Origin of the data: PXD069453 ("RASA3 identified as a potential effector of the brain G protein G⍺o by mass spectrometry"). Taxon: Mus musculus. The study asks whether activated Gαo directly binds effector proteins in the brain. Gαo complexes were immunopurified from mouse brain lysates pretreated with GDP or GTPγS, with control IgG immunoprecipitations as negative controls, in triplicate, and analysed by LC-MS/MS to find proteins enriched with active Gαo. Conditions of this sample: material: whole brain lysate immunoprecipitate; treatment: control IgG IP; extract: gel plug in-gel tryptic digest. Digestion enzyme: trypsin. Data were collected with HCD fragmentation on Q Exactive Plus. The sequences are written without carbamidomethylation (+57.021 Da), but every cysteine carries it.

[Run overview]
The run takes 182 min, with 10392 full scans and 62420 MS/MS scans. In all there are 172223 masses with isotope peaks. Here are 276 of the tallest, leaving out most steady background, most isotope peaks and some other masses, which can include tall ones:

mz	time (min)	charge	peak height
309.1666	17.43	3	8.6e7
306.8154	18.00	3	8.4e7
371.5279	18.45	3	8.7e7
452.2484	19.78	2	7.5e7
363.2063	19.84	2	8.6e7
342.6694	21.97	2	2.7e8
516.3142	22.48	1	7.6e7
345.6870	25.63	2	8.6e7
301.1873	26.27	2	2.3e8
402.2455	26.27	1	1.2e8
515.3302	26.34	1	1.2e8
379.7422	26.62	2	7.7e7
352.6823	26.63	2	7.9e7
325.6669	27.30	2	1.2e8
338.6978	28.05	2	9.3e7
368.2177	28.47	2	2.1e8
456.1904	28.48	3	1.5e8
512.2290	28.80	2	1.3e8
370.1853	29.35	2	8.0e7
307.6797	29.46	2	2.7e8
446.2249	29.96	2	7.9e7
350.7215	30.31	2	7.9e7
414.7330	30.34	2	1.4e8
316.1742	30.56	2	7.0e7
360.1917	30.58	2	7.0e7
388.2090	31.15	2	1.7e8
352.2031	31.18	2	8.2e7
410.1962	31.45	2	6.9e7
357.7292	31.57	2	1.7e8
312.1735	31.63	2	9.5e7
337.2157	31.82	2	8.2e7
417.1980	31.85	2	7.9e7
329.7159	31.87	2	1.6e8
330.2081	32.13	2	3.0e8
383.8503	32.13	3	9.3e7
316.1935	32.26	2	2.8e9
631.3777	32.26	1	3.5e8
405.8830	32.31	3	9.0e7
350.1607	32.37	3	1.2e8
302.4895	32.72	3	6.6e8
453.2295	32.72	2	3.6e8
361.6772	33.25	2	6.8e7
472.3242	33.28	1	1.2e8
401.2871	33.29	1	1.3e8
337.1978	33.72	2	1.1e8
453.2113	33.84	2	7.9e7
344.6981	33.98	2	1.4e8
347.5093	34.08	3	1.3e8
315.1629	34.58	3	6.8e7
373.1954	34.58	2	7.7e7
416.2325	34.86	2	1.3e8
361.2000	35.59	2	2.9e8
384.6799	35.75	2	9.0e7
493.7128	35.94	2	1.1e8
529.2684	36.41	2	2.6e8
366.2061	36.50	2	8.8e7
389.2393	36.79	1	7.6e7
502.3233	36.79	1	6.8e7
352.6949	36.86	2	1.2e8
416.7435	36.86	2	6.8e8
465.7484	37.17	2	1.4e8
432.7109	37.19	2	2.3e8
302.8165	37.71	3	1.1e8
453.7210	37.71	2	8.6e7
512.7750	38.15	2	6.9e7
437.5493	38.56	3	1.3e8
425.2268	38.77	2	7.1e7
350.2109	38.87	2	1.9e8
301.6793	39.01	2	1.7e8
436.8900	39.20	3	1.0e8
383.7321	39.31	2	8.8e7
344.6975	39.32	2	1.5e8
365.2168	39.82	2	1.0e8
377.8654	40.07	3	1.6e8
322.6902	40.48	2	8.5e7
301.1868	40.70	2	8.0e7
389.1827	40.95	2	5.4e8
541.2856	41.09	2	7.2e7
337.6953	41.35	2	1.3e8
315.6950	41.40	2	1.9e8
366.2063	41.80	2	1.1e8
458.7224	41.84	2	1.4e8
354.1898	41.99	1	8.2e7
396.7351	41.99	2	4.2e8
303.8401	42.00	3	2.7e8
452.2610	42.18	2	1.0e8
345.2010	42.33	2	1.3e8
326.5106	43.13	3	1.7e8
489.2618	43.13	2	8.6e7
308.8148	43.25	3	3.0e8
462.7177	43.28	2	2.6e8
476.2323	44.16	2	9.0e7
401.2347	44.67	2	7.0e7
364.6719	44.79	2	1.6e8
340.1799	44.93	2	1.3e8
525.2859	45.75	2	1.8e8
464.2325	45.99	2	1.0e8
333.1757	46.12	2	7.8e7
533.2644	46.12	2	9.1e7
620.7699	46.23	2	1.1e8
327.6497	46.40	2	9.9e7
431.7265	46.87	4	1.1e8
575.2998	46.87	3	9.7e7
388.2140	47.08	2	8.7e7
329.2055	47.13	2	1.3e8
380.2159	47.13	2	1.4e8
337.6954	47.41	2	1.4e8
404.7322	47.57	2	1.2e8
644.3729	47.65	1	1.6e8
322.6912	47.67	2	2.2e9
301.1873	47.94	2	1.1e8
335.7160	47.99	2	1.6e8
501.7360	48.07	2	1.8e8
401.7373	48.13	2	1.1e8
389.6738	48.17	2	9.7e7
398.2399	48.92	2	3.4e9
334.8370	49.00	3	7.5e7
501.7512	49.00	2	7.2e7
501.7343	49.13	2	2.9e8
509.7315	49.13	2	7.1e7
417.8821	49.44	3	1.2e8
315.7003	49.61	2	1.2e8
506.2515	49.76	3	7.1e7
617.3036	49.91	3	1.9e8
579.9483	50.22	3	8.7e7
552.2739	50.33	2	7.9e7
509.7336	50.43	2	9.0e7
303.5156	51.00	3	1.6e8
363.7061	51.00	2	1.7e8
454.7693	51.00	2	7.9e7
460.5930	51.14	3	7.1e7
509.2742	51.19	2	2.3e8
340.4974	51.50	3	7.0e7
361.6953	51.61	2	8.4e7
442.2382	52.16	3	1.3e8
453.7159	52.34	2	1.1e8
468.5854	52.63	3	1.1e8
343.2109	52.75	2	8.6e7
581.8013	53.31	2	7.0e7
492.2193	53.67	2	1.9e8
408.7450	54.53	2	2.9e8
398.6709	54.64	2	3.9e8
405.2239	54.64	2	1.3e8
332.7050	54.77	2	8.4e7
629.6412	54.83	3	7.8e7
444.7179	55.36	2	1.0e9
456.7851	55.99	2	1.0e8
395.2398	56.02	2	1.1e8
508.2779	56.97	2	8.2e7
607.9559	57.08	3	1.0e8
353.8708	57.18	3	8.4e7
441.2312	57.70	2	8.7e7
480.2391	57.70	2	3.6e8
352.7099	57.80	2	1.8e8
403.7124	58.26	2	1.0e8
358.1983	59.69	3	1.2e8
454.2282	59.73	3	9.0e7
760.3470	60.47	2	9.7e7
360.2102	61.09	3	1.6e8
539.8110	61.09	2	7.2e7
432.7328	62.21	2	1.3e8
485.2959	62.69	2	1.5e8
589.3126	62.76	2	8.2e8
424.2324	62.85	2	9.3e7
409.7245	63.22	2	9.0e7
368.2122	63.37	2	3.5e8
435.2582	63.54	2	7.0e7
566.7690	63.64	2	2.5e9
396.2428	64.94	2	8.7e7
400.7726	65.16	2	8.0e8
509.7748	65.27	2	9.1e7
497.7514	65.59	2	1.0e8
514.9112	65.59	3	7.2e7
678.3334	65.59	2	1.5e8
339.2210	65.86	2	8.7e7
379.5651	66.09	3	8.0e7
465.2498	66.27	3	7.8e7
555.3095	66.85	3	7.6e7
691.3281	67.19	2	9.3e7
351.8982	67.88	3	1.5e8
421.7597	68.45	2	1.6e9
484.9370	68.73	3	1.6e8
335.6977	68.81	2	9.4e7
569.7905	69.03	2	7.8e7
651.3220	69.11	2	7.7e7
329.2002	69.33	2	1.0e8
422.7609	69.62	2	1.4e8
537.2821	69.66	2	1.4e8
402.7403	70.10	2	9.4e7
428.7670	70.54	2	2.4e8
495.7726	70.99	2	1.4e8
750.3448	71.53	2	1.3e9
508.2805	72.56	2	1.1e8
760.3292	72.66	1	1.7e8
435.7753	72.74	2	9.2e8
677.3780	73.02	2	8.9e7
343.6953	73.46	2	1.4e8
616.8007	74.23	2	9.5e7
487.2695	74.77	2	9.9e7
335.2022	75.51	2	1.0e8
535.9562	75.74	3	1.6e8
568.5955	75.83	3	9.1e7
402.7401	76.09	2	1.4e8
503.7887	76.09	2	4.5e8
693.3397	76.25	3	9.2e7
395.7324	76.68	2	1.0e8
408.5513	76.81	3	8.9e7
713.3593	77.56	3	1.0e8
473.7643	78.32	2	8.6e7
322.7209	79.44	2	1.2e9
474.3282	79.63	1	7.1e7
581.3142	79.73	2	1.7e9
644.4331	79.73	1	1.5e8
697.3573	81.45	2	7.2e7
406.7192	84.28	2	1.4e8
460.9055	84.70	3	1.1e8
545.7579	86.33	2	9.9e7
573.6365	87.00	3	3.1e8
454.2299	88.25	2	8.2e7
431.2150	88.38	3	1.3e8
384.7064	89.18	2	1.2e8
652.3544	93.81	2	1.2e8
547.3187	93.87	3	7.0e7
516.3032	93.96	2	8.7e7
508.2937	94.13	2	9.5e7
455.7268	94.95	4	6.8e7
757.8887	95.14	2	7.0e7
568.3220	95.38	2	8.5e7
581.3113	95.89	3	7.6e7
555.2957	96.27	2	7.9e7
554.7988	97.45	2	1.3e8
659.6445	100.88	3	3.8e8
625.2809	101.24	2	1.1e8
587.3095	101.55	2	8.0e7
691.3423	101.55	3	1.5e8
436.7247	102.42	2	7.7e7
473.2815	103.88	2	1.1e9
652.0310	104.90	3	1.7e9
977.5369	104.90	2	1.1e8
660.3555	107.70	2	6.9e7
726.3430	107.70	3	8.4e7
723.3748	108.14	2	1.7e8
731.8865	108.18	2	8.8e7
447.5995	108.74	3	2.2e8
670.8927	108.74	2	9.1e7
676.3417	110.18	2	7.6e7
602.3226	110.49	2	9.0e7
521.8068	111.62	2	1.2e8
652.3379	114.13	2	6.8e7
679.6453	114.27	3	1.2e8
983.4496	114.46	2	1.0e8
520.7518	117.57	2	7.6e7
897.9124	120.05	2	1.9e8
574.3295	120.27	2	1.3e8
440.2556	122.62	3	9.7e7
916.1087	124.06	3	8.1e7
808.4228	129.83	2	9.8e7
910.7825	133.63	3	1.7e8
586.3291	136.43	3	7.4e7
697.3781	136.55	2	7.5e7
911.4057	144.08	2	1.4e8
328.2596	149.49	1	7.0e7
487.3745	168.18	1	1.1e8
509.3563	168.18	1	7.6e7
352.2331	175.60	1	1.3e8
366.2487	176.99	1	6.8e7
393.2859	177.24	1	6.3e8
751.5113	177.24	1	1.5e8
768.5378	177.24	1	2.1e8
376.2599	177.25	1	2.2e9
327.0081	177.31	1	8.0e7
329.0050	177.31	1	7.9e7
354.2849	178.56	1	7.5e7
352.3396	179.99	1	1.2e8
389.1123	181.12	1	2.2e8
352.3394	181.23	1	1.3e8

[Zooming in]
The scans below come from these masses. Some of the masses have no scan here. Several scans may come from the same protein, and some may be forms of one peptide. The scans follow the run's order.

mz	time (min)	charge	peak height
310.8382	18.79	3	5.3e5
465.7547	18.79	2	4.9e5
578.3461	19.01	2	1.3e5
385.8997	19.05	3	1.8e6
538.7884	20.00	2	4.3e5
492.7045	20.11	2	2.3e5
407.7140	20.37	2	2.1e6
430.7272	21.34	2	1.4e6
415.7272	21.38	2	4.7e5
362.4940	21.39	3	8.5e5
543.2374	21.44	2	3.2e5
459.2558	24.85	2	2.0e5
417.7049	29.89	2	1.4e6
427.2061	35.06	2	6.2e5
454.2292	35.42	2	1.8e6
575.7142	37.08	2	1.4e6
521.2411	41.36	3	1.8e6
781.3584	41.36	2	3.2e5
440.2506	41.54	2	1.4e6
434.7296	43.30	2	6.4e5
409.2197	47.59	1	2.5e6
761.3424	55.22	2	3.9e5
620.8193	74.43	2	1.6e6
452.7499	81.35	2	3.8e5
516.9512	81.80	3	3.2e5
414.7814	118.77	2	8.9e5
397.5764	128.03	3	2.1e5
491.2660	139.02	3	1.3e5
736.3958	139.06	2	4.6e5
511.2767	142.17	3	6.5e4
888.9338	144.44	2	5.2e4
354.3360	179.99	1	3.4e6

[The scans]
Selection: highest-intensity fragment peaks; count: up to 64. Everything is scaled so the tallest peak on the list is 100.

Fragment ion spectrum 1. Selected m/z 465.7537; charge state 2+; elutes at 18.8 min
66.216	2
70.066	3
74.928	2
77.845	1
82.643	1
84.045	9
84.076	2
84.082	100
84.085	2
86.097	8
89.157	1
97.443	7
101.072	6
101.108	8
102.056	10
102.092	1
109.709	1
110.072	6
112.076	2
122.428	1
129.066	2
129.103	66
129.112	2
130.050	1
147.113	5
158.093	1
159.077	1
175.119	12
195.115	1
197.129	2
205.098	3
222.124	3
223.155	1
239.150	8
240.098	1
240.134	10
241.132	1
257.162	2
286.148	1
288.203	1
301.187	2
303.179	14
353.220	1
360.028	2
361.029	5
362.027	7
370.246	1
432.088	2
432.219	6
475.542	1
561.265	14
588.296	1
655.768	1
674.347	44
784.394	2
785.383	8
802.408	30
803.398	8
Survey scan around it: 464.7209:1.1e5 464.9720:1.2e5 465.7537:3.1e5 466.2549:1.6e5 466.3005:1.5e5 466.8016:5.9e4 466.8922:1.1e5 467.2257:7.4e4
Peptide: KQLEEQR [very high]
Ions assigned: {"immonium E-H2O": 84.05, "immonium K-NH3": 84.08, "immonium L/I": 86.10, "immonium Q": 101.07, "a1": 101.11, "immonium E": 102.06, "immonium R": 129.11, "y1-NH3": 158.09, "y1": 175.12, "b2-H2O": 239.15, "b2-NH3": 240.13, "b2": 257.16, "y2-NH3": 286.15, "y2": 303.18, "b3-NH3": 353.22, "b3": 370.25, "y3": 432.22, "y4": 561.27, "y5": 674.35, "y6-H2O": 784.39, "y6-NH3": 785.38, "y6": 802.41}

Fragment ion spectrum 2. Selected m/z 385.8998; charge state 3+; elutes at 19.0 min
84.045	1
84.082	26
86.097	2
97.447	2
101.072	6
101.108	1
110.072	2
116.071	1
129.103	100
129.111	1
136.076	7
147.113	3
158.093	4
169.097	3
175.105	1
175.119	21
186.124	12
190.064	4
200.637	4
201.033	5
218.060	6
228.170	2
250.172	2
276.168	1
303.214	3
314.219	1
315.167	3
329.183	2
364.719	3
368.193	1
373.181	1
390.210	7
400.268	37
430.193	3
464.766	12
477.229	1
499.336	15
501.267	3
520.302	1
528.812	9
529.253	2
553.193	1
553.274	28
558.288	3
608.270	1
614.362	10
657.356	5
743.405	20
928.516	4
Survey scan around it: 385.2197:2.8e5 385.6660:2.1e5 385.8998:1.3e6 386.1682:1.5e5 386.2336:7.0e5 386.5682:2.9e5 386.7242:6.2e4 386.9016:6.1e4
Peptide: SAPVSSKVPRK [very high]
Ions assigned: {"immonium K-NH3": 84.08, "immonium K": 101.11, "y1-H2O": 129.10, "y1": 147.11, "y3++": 200.64, "y4++": 250.17, "y2": 303.21, "y5++": 314.22, "b7++": 329.18, "y3": 400.27, "y4": 499.34, "b7": 657.36}

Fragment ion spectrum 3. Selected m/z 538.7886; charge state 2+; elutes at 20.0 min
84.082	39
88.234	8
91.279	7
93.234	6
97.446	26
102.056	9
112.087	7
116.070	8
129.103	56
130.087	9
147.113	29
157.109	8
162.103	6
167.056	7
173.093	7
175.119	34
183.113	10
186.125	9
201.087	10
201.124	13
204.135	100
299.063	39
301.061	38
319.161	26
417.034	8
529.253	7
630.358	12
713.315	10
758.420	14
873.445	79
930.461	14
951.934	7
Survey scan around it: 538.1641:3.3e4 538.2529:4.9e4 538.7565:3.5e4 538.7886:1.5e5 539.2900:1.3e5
Peptide: RIVSSSQDGK [high]
Ions assigned: {"immonium K-NH3": 84.08, "immonium R-NH3": 112.09, "y1-H2O": 129.10, "y1-NH3": 130.09, "y1": 147.11, "y2-H2O": 186.13, "y2": 204.14, "y3": 319.16, "b6": 630.36, "b7": 758.42, "b8": 873.45, "b9": 930.46}

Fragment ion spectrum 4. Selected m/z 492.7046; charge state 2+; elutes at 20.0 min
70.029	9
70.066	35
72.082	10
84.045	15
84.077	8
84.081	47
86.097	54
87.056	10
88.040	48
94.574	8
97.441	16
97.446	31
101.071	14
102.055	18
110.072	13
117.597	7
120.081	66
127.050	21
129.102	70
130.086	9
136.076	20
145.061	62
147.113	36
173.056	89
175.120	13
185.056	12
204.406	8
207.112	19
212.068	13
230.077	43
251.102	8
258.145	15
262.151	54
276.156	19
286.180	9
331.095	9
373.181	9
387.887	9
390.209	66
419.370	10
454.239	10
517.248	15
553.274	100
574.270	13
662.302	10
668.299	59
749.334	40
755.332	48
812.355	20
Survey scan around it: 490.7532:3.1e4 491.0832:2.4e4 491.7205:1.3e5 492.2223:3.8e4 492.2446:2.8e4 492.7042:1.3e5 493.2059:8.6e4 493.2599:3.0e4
Peptide: DGGSDYQSR [very high]
Ions assigned: {"immonium Q-NH3": 84.05, "a1": 88.04, "immonium Q": 101.07, "immonium Y": 136.08, "a2": 145.06, "b2": 173.06, "y1": 175.12, "b3-H2O": 212.07, "b3": 230.08, "y2": 262.15, "y3-NH3": 373.18, "y3": 390.21, "y4": 553.27, "y5": 668.30, "y6": 755.33, "y7": 812.36}

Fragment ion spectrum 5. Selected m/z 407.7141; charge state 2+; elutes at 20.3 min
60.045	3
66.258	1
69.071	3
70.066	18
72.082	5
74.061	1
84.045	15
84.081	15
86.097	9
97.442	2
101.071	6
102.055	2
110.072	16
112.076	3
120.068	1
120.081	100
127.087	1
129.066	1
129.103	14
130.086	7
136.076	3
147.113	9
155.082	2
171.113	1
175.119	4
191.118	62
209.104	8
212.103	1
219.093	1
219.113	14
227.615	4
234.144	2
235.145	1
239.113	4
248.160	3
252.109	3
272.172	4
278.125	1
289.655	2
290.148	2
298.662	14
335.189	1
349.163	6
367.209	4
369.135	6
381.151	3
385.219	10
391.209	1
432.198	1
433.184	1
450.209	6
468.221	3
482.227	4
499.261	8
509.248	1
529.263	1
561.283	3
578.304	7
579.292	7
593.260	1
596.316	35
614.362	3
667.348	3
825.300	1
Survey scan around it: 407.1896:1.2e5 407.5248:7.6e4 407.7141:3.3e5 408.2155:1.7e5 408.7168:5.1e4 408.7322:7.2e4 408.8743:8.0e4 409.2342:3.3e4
Peptide: FAPNHTK [very high]
Ions assigned: {"immonium P": 70.07, "immonium T": 74.06, "immonium K-NH3": 84.08, "immonium H": 110.07, "immonium F": 120.08, "y1-H2O": 129.10, "y1-NH3": 130.09, "y1": 147.11, "a2": 191.12, "PN internal": 212.10, "b2": 219.11, "HT internal": 239.11, "y2": 248.16, "NH internal": 252.11, "y5-H2O++": 289.66, "y5-NH3++": 290.15, "y5++": 298.66, "PNH internal": 349.16, "y3-H2O": 367.21, "y3": 385.22, "PNHT internal": 450.21, "y4": 499.26, "y5-H2O": 578.30, "y5-NH3": 579.29, "y5": 596.32, "y6": 667.35}

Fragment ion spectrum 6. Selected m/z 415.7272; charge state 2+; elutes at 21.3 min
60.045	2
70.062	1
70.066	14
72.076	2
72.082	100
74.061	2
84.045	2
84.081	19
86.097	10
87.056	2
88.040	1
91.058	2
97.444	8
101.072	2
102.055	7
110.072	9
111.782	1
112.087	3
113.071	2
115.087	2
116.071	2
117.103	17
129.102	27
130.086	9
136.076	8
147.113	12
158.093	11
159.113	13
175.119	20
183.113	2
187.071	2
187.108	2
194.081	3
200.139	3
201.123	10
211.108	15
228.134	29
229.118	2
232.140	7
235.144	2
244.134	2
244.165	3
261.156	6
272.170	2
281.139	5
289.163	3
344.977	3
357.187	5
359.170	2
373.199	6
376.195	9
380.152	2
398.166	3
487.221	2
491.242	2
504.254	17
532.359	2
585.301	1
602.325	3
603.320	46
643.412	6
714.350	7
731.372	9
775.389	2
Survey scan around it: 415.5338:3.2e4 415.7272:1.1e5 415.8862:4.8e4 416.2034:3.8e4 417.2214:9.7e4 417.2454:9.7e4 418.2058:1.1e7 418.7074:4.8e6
Peptide: VQVQSNR [very high]
Ions assigned: {"immonium S": 60.05, "immonium V": 72.08, "immonium Q-NH3": 84.05, "immonium N": 87.06, "immonium Q": 101.07, "immonium R-NH3": 112.09, "y1-NH3": 158.09, "y1": 175.12, "a2": 200.14, "b2-NH3": 211.11, "b2": 228.13, "y2": 289.16, "y6-H2O++": 357.19, "y3-NH3": 359.17, "y3": 376.20, "y4": 504.25, "y5": 603.32, "y6-NH3": 714.35}

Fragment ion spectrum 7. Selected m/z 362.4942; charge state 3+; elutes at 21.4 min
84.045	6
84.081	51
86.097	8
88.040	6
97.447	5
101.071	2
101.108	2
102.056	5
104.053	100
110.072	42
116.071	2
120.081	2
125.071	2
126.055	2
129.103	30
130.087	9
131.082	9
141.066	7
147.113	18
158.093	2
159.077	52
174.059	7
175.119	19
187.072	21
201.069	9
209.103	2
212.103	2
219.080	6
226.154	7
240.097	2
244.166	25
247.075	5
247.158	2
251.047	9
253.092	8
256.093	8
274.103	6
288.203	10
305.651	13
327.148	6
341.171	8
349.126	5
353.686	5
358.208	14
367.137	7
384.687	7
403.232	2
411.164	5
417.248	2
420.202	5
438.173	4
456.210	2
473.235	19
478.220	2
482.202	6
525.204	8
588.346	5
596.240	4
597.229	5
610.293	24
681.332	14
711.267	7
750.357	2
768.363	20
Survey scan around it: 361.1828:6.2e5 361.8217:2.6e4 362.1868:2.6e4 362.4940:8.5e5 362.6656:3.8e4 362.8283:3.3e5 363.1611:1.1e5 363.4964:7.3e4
Peptide: MDASAHDNPK [very high]
Ions assigned: {"immonium K-NH3": 84.08, "immonium D": 88.04, "immonium K": 101.11, "immonium M": 104.05, "immonium H": 110.07, "y1-H2O": 129.10, "y1-NH3": 130.09, "AS-CO internal": 131.08, "AS-H2O internal": 141.07, "y1": 147.11, "AS internal": 159.08, "DA internal": 187.07, "AH internal": 209.10, "NP internal": 212.10, "a2": 219.08, "y2-H2O": 226.15, "y2": 244.17, "b2": 247.08, "HD internal": 253.09, "DAS-H2O internal": 256.09, "DAS internal": 274.10, "y5++": 305.65, "y6++": 341.17, "y3": 358.21, "HDN internal": 367.14, "y7++": 384.69, "SAHD internal": 411.16, "y8++": 420.20, "AHDN internal": 438.17, "y4-NH3": 456.21, "y4": 473.24, "y5": 610.29, "y6": 681.33, "y7-H2O": 750.36, "y7": 768.36}

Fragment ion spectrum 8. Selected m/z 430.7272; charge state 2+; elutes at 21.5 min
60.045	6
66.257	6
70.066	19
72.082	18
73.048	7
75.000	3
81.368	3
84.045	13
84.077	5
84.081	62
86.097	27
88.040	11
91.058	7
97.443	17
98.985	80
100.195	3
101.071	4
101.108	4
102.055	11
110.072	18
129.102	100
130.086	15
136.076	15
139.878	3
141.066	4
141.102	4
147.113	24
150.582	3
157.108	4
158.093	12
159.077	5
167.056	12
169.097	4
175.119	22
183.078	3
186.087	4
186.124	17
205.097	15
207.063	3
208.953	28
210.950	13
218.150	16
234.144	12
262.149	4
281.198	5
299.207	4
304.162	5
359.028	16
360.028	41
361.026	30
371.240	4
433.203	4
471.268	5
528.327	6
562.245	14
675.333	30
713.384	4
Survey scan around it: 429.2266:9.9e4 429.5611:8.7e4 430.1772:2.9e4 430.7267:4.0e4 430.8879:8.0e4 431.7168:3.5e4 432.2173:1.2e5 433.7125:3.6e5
Peptide: GKLEEER [very high]
Ions assigned: {"immonium E-H2O": 84.05, "immonium K-NH3": 84.08, "immonium L/I": 86.10, "immonium K": 101.11, "immonium E": 102.06, "y1-H2O": 157.11, "y1-NH3": 158.09, "b2-NH3": 169.10, "y1": 175.12, "b2": 186.12, "b3-H2O": 281.20, "b3": 299.21, "y2": 304.16, "y3": 433.20, "y4": 562.25, "y5": 675.33}

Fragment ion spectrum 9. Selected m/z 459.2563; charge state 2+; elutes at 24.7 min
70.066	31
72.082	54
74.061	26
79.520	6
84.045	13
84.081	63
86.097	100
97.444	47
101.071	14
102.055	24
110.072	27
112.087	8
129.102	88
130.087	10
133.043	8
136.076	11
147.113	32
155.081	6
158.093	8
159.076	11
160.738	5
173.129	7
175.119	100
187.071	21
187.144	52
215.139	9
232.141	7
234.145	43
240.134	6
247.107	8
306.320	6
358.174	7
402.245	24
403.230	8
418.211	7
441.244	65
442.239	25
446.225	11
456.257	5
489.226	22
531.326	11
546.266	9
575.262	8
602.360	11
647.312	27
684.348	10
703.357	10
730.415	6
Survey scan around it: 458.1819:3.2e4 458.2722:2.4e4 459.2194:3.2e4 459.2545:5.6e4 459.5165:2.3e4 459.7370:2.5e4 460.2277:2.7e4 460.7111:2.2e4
Peptide: unassigned

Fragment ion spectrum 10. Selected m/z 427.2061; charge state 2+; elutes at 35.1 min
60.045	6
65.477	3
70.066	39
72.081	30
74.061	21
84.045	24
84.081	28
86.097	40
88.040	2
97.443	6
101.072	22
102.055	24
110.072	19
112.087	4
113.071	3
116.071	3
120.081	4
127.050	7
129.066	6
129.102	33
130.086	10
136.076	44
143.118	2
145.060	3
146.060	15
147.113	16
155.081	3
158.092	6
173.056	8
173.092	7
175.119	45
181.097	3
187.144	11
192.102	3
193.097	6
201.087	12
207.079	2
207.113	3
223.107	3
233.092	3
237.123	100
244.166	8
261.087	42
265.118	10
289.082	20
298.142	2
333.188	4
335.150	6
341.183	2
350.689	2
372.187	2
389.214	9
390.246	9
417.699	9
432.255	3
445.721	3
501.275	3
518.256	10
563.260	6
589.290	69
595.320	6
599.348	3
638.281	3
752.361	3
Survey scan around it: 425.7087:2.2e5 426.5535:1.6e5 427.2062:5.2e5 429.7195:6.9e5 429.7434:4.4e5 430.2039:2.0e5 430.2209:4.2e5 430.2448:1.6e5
Peptide: TYAEVDR [very high]
Ions assigned: {"immonium V": 72.08, "a1": 74.06, "immonium E-H2O": 84.05, "immonium D": 88.04, "immonium E": 102.06, "immonium R-NH3": 112.09, "immonium Y": 136.08, "y1-NH3": 158.09, "AE-CO internal": 173.09, "y1": 175.12, "AE internal": 201.09, "a2": 237.12, "b2": 265.12, "y3-NH3": 372.19, "y3": 389.21, "y4": 518.26, "y5": 589.29, "y6": 752.36}

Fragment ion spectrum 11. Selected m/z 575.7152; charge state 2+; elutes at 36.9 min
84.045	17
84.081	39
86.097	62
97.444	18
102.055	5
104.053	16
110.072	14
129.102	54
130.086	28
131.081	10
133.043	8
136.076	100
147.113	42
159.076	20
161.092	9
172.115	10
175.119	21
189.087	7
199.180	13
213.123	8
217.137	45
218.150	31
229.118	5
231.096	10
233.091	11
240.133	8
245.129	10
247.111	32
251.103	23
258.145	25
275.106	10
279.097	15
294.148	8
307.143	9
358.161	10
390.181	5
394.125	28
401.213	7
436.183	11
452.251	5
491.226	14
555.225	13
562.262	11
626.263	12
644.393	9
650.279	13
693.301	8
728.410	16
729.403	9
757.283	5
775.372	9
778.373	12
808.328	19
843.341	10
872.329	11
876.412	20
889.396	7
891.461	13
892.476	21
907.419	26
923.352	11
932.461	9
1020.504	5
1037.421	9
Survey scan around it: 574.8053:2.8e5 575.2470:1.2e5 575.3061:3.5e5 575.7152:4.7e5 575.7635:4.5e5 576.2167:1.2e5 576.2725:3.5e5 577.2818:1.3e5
Peptide: YDDMATCM[+15.9949]K [very high]
Ions assigned: {"immonium K-NH3": 84.08, "immonium M": 104.05, "y1-H2O": 129.10, "y1-NH3": 130.09, "immonium C(cam)": 133.04, "immonium Y": 136.08, "y1": 147.11, "a2": 251.10, "b2": 279.10, "y2": 294.15, "y3-CH4SO": 390.18, "b3": 394.13, "y4-CH4SO": 491.23, "y4": 555.23, "y5-CH4SO": 562.26, "y5": 626.26, "y6-CH4SO": 693.30, "y7-CH4SO": 808.33, "y7": 872.33}
Probable co-eluting peptide: MLEKDVCEK, charge 2, m/z 576.27; its peaks: b2 245.13, y3 436.18, y5 650.28, y6 778.37, y7 907.42, y8 1020.50

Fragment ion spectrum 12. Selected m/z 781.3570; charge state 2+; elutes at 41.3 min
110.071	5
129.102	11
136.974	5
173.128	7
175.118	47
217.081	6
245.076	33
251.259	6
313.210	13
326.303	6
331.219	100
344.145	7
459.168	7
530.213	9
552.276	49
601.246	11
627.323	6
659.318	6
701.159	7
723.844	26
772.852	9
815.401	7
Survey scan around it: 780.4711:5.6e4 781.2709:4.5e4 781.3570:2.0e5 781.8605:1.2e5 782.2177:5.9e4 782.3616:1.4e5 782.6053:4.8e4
Peptide: DEVDAAESTPTDRR [very high]
Ions assigned: {"y1": 175.12, "a2": 217.08, "b2": 245.08, "y2-H2O": 313.21, "y2": 331.22, "b3": 344.15, "b4": 459.17, "b5": 530.21, "y10++": 552.28, "b6": 601.25, "y5-NH3": 627.32, "y12++": 659.32, "y13++": 723.84, "y7-NH3": 815.40}

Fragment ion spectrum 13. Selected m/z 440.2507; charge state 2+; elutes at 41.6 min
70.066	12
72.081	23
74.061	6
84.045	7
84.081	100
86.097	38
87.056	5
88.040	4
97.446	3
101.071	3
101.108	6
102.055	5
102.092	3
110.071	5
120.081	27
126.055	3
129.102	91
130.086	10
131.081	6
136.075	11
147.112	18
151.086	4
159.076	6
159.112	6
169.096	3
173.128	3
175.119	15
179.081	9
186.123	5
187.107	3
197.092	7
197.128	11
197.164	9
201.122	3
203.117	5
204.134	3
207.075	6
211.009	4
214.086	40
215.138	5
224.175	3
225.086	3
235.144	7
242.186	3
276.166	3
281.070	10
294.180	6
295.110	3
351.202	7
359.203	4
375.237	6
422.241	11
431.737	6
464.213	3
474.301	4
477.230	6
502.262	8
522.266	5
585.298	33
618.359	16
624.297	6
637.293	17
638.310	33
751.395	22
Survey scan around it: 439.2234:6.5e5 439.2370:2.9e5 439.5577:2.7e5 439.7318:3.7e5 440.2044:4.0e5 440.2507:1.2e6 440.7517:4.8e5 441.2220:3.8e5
Peptide: KLSEAGFK [very high]
Ions assigned: {"immonium E-H2O": 84.05, "immonium K-NH3": 84.08, "immonium L/I": 86.10, "a1": 101.11, "immonium E": 102.06, "immonium F": 120.08, "y1-H2O": 129.10, "y1-NH3": 130.09, "y1": 147.11, "b2-H2O": 224.18, "b2": 242.19, "y2": 294.18, "y3": 351.20, "y4": 422.24, "prec-NH3++": 431.74, "y6": 638.31, "y7": 751.40}

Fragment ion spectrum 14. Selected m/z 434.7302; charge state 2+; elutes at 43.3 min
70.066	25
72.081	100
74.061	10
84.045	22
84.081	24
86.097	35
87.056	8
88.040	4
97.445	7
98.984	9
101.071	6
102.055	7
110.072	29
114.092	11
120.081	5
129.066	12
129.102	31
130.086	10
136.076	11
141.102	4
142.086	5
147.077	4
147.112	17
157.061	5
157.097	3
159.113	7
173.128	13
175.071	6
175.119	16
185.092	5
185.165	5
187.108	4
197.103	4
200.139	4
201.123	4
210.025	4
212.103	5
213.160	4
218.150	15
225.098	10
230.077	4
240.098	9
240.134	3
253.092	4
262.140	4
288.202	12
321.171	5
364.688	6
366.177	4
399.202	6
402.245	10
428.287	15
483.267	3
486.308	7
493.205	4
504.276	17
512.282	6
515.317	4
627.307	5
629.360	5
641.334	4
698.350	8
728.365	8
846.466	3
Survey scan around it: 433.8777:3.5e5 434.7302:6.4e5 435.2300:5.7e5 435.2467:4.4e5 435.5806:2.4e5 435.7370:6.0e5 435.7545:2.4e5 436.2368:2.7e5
Peptide: [-17.0265]-QQNSPLAK [very high]
Ions assigned: {"immonium P": 70.07, "a1": 84.05, "immonium K-NH3": 84.08, "immonium L/I": 86.10, "immonium N": 87.06, "immonium Q": 101.07, "y1-H2O": 129.10, "y1-NH3": 130.09, "y1": 147.11, "y2-H2O": 200.14, "y2-NH3": 201.12, "a2": 212.10, "y2": 218.15, "b2": 240.10, "y4": 428.29, "y5": 515.32, "y6": 629.36}

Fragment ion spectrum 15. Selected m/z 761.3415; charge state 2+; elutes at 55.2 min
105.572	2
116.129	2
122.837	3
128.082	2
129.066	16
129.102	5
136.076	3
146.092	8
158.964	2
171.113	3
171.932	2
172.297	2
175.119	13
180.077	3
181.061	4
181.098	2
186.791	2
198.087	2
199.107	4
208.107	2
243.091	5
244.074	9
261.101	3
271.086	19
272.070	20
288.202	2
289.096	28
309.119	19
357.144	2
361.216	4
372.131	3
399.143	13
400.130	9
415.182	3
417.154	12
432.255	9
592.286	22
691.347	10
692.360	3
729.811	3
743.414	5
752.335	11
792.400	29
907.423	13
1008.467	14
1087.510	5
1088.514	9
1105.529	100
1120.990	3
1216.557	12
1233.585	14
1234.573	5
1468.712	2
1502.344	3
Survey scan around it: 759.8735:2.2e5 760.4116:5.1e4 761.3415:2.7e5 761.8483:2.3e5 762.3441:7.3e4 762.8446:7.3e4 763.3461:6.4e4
Peptide: QCQPTDTVCASVR [very high]
Ions assigned: {"PT-CO internal": 171.11, "y1": 175.12, "PT-H2O internal": 181.10, "PT internal": 199.11, "a2": 261.10, "b2-H2O": 271.09, "b2-NH3": 272.07, "b2": 289.10, "y3": 361.22, "b3-H2O": 399.14, "b3-NH3": 400.13, "PTDT internal": 415.18, "b3": 417.15, "y4": 432.26, "y5": 592.29, "y6": 691.35, "prec-H2O++": 752.34, "y7": 792.40, "y8": 907.42, "y9": 1008.47, "y10-H2O": 1087.51, "y10": 1105.53, "y11-NH3": 1216.56, "y11": 1233.59}

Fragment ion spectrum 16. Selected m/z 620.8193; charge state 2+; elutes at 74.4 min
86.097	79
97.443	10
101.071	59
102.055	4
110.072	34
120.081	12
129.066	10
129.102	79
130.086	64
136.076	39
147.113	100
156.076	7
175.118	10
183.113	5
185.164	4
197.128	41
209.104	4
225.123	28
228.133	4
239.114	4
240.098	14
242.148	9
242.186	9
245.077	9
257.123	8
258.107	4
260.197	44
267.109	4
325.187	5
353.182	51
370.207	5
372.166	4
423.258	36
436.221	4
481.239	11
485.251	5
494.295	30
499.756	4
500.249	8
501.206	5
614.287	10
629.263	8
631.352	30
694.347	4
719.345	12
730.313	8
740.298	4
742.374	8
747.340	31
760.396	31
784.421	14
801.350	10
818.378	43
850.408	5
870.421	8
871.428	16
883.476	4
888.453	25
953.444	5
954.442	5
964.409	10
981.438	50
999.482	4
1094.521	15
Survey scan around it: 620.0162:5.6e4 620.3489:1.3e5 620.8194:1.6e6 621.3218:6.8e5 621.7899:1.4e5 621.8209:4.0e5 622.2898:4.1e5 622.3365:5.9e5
Peptide: [-17.0265]-QLQQEHAYLK [very high]
Ions assigned: {"immonium L/I": 86.10, "immonium Q": 101.07, "immonium E": 102.06, "immonium H": 110.07, "y1-H2O": 129.10, "y1-NH3": 130.09, "immonium Y": 136.08, "y1": 147.11, "a2": 197.13, "HA internal": 209.10, "b2": 225.12, "EH-CO internal": 239.11, "QE-H2O internal": 240.10, "LQ internal": 242.15, "y2-H2O": 242.19, "QQ internal": 257.12, "QE internal": 258.11, "y2": 260.20, "EH internal": 267.11, "a3": 325.19, "b3": 353.18, "LQQ internal": 370.21, "HAY internal": 372.17, "y3": 423.26, "y7-NH3++": 436.22, "b4": 481.24, "HAYL internal": 485.25, "y4": 494.30, "y8-H2O++": 499.76, "y8-NH3++": 500.25, "EHAY internal": 501.21, "y5": 631.35, "a6": 719.35, "b6-NH3": 730.31, "b6": 747.34, "y6": 760.40, "b7-NH3": 801.35, "b7": 818.38, "y7-NH3": 871.43, "y7": 888.45, "a8": 953.44, "a8 iso1": 954.44, "b8-NH3": 964.41, "b8": 981.44, "y8-NH3": 999.48, "b9": 1094.52}

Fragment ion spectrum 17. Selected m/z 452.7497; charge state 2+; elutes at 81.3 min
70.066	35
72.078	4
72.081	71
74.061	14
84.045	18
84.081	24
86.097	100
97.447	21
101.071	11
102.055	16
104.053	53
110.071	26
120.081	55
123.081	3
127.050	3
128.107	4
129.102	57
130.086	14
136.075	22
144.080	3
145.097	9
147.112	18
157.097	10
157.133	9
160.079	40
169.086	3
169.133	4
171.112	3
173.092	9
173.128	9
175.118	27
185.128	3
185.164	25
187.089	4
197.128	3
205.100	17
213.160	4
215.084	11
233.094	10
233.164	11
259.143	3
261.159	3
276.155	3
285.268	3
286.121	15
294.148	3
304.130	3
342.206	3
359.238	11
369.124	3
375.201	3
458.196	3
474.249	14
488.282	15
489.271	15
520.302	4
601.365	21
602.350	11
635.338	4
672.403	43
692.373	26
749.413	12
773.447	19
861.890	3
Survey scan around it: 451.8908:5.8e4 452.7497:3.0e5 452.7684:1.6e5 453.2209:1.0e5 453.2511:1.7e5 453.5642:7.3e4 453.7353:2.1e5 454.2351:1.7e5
Peptide: MTALELAR [very high]
Ions assigned: {"immonium T": 74.06, "immonium E-H2O": 84.05, "immonium L/I": 86.10, "immonium E": 102.06, "immonium M": 104.05, "y1": 175.12, "a2": 205.10, "b2-H2O": 215.08, "b2": 233.09, "b3-H2O": 286.12, "b3": 304.13, "y3": 359.24, "y4": 488.28, "y5": 601.37, "y6": 672.40, "y7": 773.45}

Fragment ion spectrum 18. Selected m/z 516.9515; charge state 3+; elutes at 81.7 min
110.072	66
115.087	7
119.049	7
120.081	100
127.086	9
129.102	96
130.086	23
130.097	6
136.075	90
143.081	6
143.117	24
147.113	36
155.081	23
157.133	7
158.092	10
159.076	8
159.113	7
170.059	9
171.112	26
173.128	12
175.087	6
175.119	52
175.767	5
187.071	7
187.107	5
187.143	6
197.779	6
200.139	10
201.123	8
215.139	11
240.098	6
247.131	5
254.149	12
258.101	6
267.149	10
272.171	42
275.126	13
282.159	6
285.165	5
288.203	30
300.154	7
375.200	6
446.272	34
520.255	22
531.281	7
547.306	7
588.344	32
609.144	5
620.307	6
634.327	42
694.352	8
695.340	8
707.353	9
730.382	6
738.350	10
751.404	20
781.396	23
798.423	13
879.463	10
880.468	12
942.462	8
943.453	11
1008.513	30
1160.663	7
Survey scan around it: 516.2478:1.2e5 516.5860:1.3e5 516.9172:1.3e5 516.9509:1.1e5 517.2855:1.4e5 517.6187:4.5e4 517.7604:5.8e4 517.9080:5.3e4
Peptide: LGELKEQYAASLAR [very high]
Ions assigned: {"immonium Y": 136.08, "a2": 143.12, "y1-NH3": 158.09, "b2": 171.11, "y1": 175.12, "b3": 300.15, "y4": 446.27, "y6": 588.34, "y7": 751.40, "b7-NH3": 781.40, "b7": 798.42, "y8": 879.46, "y8 iso1": 880.47, "y9": 1008.51}

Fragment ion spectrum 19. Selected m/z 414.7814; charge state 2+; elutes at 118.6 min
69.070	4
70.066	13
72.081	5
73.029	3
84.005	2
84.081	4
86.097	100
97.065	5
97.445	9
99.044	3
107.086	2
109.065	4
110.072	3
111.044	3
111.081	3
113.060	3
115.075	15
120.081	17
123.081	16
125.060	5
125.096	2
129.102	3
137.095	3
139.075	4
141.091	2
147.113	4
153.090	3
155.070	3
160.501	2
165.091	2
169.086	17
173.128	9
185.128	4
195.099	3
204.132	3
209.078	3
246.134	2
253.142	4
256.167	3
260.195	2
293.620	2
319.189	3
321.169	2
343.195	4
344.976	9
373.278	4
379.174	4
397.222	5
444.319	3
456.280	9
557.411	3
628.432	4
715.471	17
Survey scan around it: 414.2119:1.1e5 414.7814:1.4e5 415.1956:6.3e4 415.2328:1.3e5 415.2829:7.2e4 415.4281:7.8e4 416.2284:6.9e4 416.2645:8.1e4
Peptide: ISALALLK [very high]
Ions assigned: {"immonium K-NH3": 84.08, "immonium L/I": 86.10, "y1-H2O": 129.10, "y1": 147.11, "a2": 173.13, "AL internal": 185.13, "ALA internal": 256.17, "y2": 260.20, "SALA internal": 343.20, "y3": 373.28, "y4": 444.32, "b5": 456.28, "y5": 557.41, "y6": 628.43, "y7": 715.47}

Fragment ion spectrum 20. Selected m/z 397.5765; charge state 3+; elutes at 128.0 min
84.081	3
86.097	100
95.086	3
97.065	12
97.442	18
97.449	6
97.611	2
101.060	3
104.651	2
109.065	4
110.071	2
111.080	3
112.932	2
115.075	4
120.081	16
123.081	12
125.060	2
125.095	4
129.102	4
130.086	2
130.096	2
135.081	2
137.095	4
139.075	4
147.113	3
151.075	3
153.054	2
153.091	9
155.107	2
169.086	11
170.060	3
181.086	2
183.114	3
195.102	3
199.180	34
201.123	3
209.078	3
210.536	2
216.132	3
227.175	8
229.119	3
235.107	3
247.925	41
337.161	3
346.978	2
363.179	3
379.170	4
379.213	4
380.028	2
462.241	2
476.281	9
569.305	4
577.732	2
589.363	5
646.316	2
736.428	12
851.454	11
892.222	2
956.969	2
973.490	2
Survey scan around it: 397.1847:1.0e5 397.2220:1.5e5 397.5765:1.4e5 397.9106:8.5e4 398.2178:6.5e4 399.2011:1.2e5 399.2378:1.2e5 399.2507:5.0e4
Peptide: LILDFLNSKK [very high]
Ions assigned: {"immonium K-NH3": 84.08, "immonium L/I": 86.10, "immonium F": 120.08, "y1-H2O": 129.10, "y1-NH3": 130.09, "y1": 147.11, "a2": 199.18, "LD-CO internal": 201.12, "SK internal": 216.13, "b2": 227.18, "LD internal": 229.12, "y4": 476.28, "y5": 589.36, "y6": 736.43, "y7": 851.45}

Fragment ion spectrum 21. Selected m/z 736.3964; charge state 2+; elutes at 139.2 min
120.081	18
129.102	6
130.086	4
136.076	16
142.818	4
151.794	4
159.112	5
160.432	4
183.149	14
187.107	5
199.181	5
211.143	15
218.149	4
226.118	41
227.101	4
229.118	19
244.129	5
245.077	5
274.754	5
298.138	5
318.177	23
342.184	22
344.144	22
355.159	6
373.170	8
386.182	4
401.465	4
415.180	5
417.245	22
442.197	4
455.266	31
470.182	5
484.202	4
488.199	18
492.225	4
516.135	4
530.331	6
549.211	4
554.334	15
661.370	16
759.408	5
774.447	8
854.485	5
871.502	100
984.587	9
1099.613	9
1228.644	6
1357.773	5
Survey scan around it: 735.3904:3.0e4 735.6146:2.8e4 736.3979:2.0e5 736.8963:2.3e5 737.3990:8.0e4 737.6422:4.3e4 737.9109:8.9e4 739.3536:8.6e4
Peptide: GSVEDIPIMLVGNK [very high]
Ions assigned: {"y1-H2O": 129.10, "y1-NH3": 130.09, "SV-CO internal": 159.11, "IP-CO internal": 183.15, "SV internal": 187.11, "IP internal": 211.14, "b3-H2O": 226.12, "VE internal": 229.12, "b3": 244.13, "ED internal": 245.08, "y3": 318.18, "PIM internal": 342.18, "VED internal": 344.14, "b4-H2O": 355.16, "b4": 373.17, "y4": 417.25, "IPIM internal": 455.27, "b5-H2O": 470.18, "b5": 488.20, "y5": 530.33, "PIMLV internal": 554.33, "y6": 661.37, "y7": 774.45, "y8-NH3": 854.49, "y8": 871.50, "y9": 984.59, "y10": 1099.61, "y11": 1228.64}

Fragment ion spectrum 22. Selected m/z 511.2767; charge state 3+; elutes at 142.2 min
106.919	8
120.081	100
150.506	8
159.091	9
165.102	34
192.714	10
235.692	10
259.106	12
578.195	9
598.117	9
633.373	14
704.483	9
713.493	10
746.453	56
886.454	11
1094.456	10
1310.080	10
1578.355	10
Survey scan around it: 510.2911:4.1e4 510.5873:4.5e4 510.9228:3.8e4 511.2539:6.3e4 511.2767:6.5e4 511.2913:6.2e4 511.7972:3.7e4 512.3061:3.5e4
Peptide: DDQAAQRLWKATK via the M+1 peak [low]
Ions assigned: {"immonium W": 159.09, "y5": 633.37, "y6": 746.45}

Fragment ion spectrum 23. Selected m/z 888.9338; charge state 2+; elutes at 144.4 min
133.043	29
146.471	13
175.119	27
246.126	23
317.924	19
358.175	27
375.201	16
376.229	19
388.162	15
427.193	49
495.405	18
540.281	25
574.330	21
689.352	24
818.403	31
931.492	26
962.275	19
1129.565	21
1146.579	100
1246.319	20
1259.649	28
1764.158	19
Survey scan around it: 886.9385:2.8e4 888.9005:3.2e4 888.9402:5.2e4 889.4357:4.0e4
Peptide: [-17.0265]-QFVCINTLEDTQAVR [very high]
Ions assigned: {"immonium C(cam)": 133.04, "y1": 175.12, "b3": 358.18, "CIN internal": 388.16, "y5": 574.33, "y6": 689.35, "y7": 818.40, "y8": 931.49, "y10-NH3": 1129.57, "y10": 1146.58, "y11": 1259.65}

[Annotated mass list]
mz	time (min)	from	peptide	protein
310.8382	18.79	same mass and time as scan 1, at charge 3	KQLEEQR	Mink1 (or a close relative)
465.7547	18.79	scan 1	KQLEEQR	Mink1 (or a close relative)
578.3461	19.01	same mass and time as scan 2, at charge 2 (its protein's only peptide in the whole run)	SAPVSSKVPRK	Scml2 (rests on one peptide)
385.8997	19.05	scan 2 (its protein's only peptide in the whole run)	SAPVSSKVPRK	Scml2 (rests on one peptide)
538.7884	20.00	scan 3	RIVSSSQDGK	Gnb5
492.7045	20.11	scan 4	DGGSDYQSR	Mink1
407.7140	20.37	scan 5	FAPNHTK	Epb41l3
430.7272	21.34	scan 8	GKLEEER	Gnb5 (or a close relative)
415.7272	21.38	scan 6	VQVQSNR	Macf1
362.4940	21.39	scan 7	MDASAHDNPK	Wdr47
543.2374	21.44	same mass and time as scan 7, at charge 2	MDASAHDNPK	Wdr47
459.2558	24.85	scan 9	no label	-
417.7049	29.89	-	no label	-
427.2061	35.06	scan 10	TYAEVDR	Fnbp1
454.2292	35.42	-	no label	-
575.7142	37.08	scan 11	YDDMATCM[+15.9949]K	Ywhaq
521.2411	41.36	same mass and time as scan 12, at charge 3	DEVDAAESTPTDRR	Epb41l3
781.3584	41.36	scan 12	DEVDAAESTPTDRR	Epb41l3
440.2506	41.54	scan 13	KLSEAGFK	Wdr47
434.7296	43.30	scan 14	[-17.0265]-QQNSPLAK	Mink1
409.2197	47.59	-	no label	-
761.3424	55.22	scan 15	QCQPTDTVCASVR	Ly6h
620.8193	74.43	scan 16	[-17.0265]-QLQQEHAYLK	Mink1
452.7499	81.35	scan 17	MTALELAR	Dhrs13
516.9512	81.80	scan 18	LGELKEQYAASLAR	Macf1
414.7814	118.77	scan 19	ISALALLK	Cops5
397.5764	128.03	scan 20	LILDFLNSKK	Wdr47
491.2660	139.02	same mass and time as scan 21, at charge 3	GSVEDIPIMLVGNK	Diras1
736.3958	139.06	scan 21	GSVEDIPIMLVGNK	Diras1
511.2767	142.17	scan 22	DDQAAQRLWKATK via the M+1 peak (only a guess)	Dhrs13, if the peptide is right
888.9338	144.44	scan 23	[-17.0265]-QFVCINTLEDTQAVR	Wdr47
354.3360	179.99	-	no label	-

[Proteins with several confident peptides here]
- Scans 1, 4, 14 and 16: 4 peptides of Misshapen-like kinase 1 (Mink1, Q9JM52). These scans cover residues 454-460, 468-477, 534-541 and 908-916 of its 1308 residues. 1 of the peptides could also come from a close relative.
- Scans 3 and 8: 2 peptides of Guanine nucleotide-binding protein subunit beta-5 (Gnb5, P62881). These scans cover residues 66-72 and 119-128 of its 395 residues. 1 of the peptides could also come from a close relative.
- Scans 5 and 12: 2 peptides of Band 4.1-like protein 3 (Epb41l3, Q9WV92). These scans cover residues 263-269 and 717-730 of its 929 residues.
- Scans 6 and 18: 2 peptides of Microtubule-actin cross-linking factor 1, isoforms 1/2/3/4 (Macf1, Q9QXZ0). These scans cover residues 246-252 and 3818-3831 of its 7354 residues.
- Scans 7, 13, 20 and 23: 4 peptides of WD repeat-containing protein 47 (Wdr47, Q8CGF6). These scans cover residues 17-26, 181-188, 597-611 and 640-649 of its 920 residues.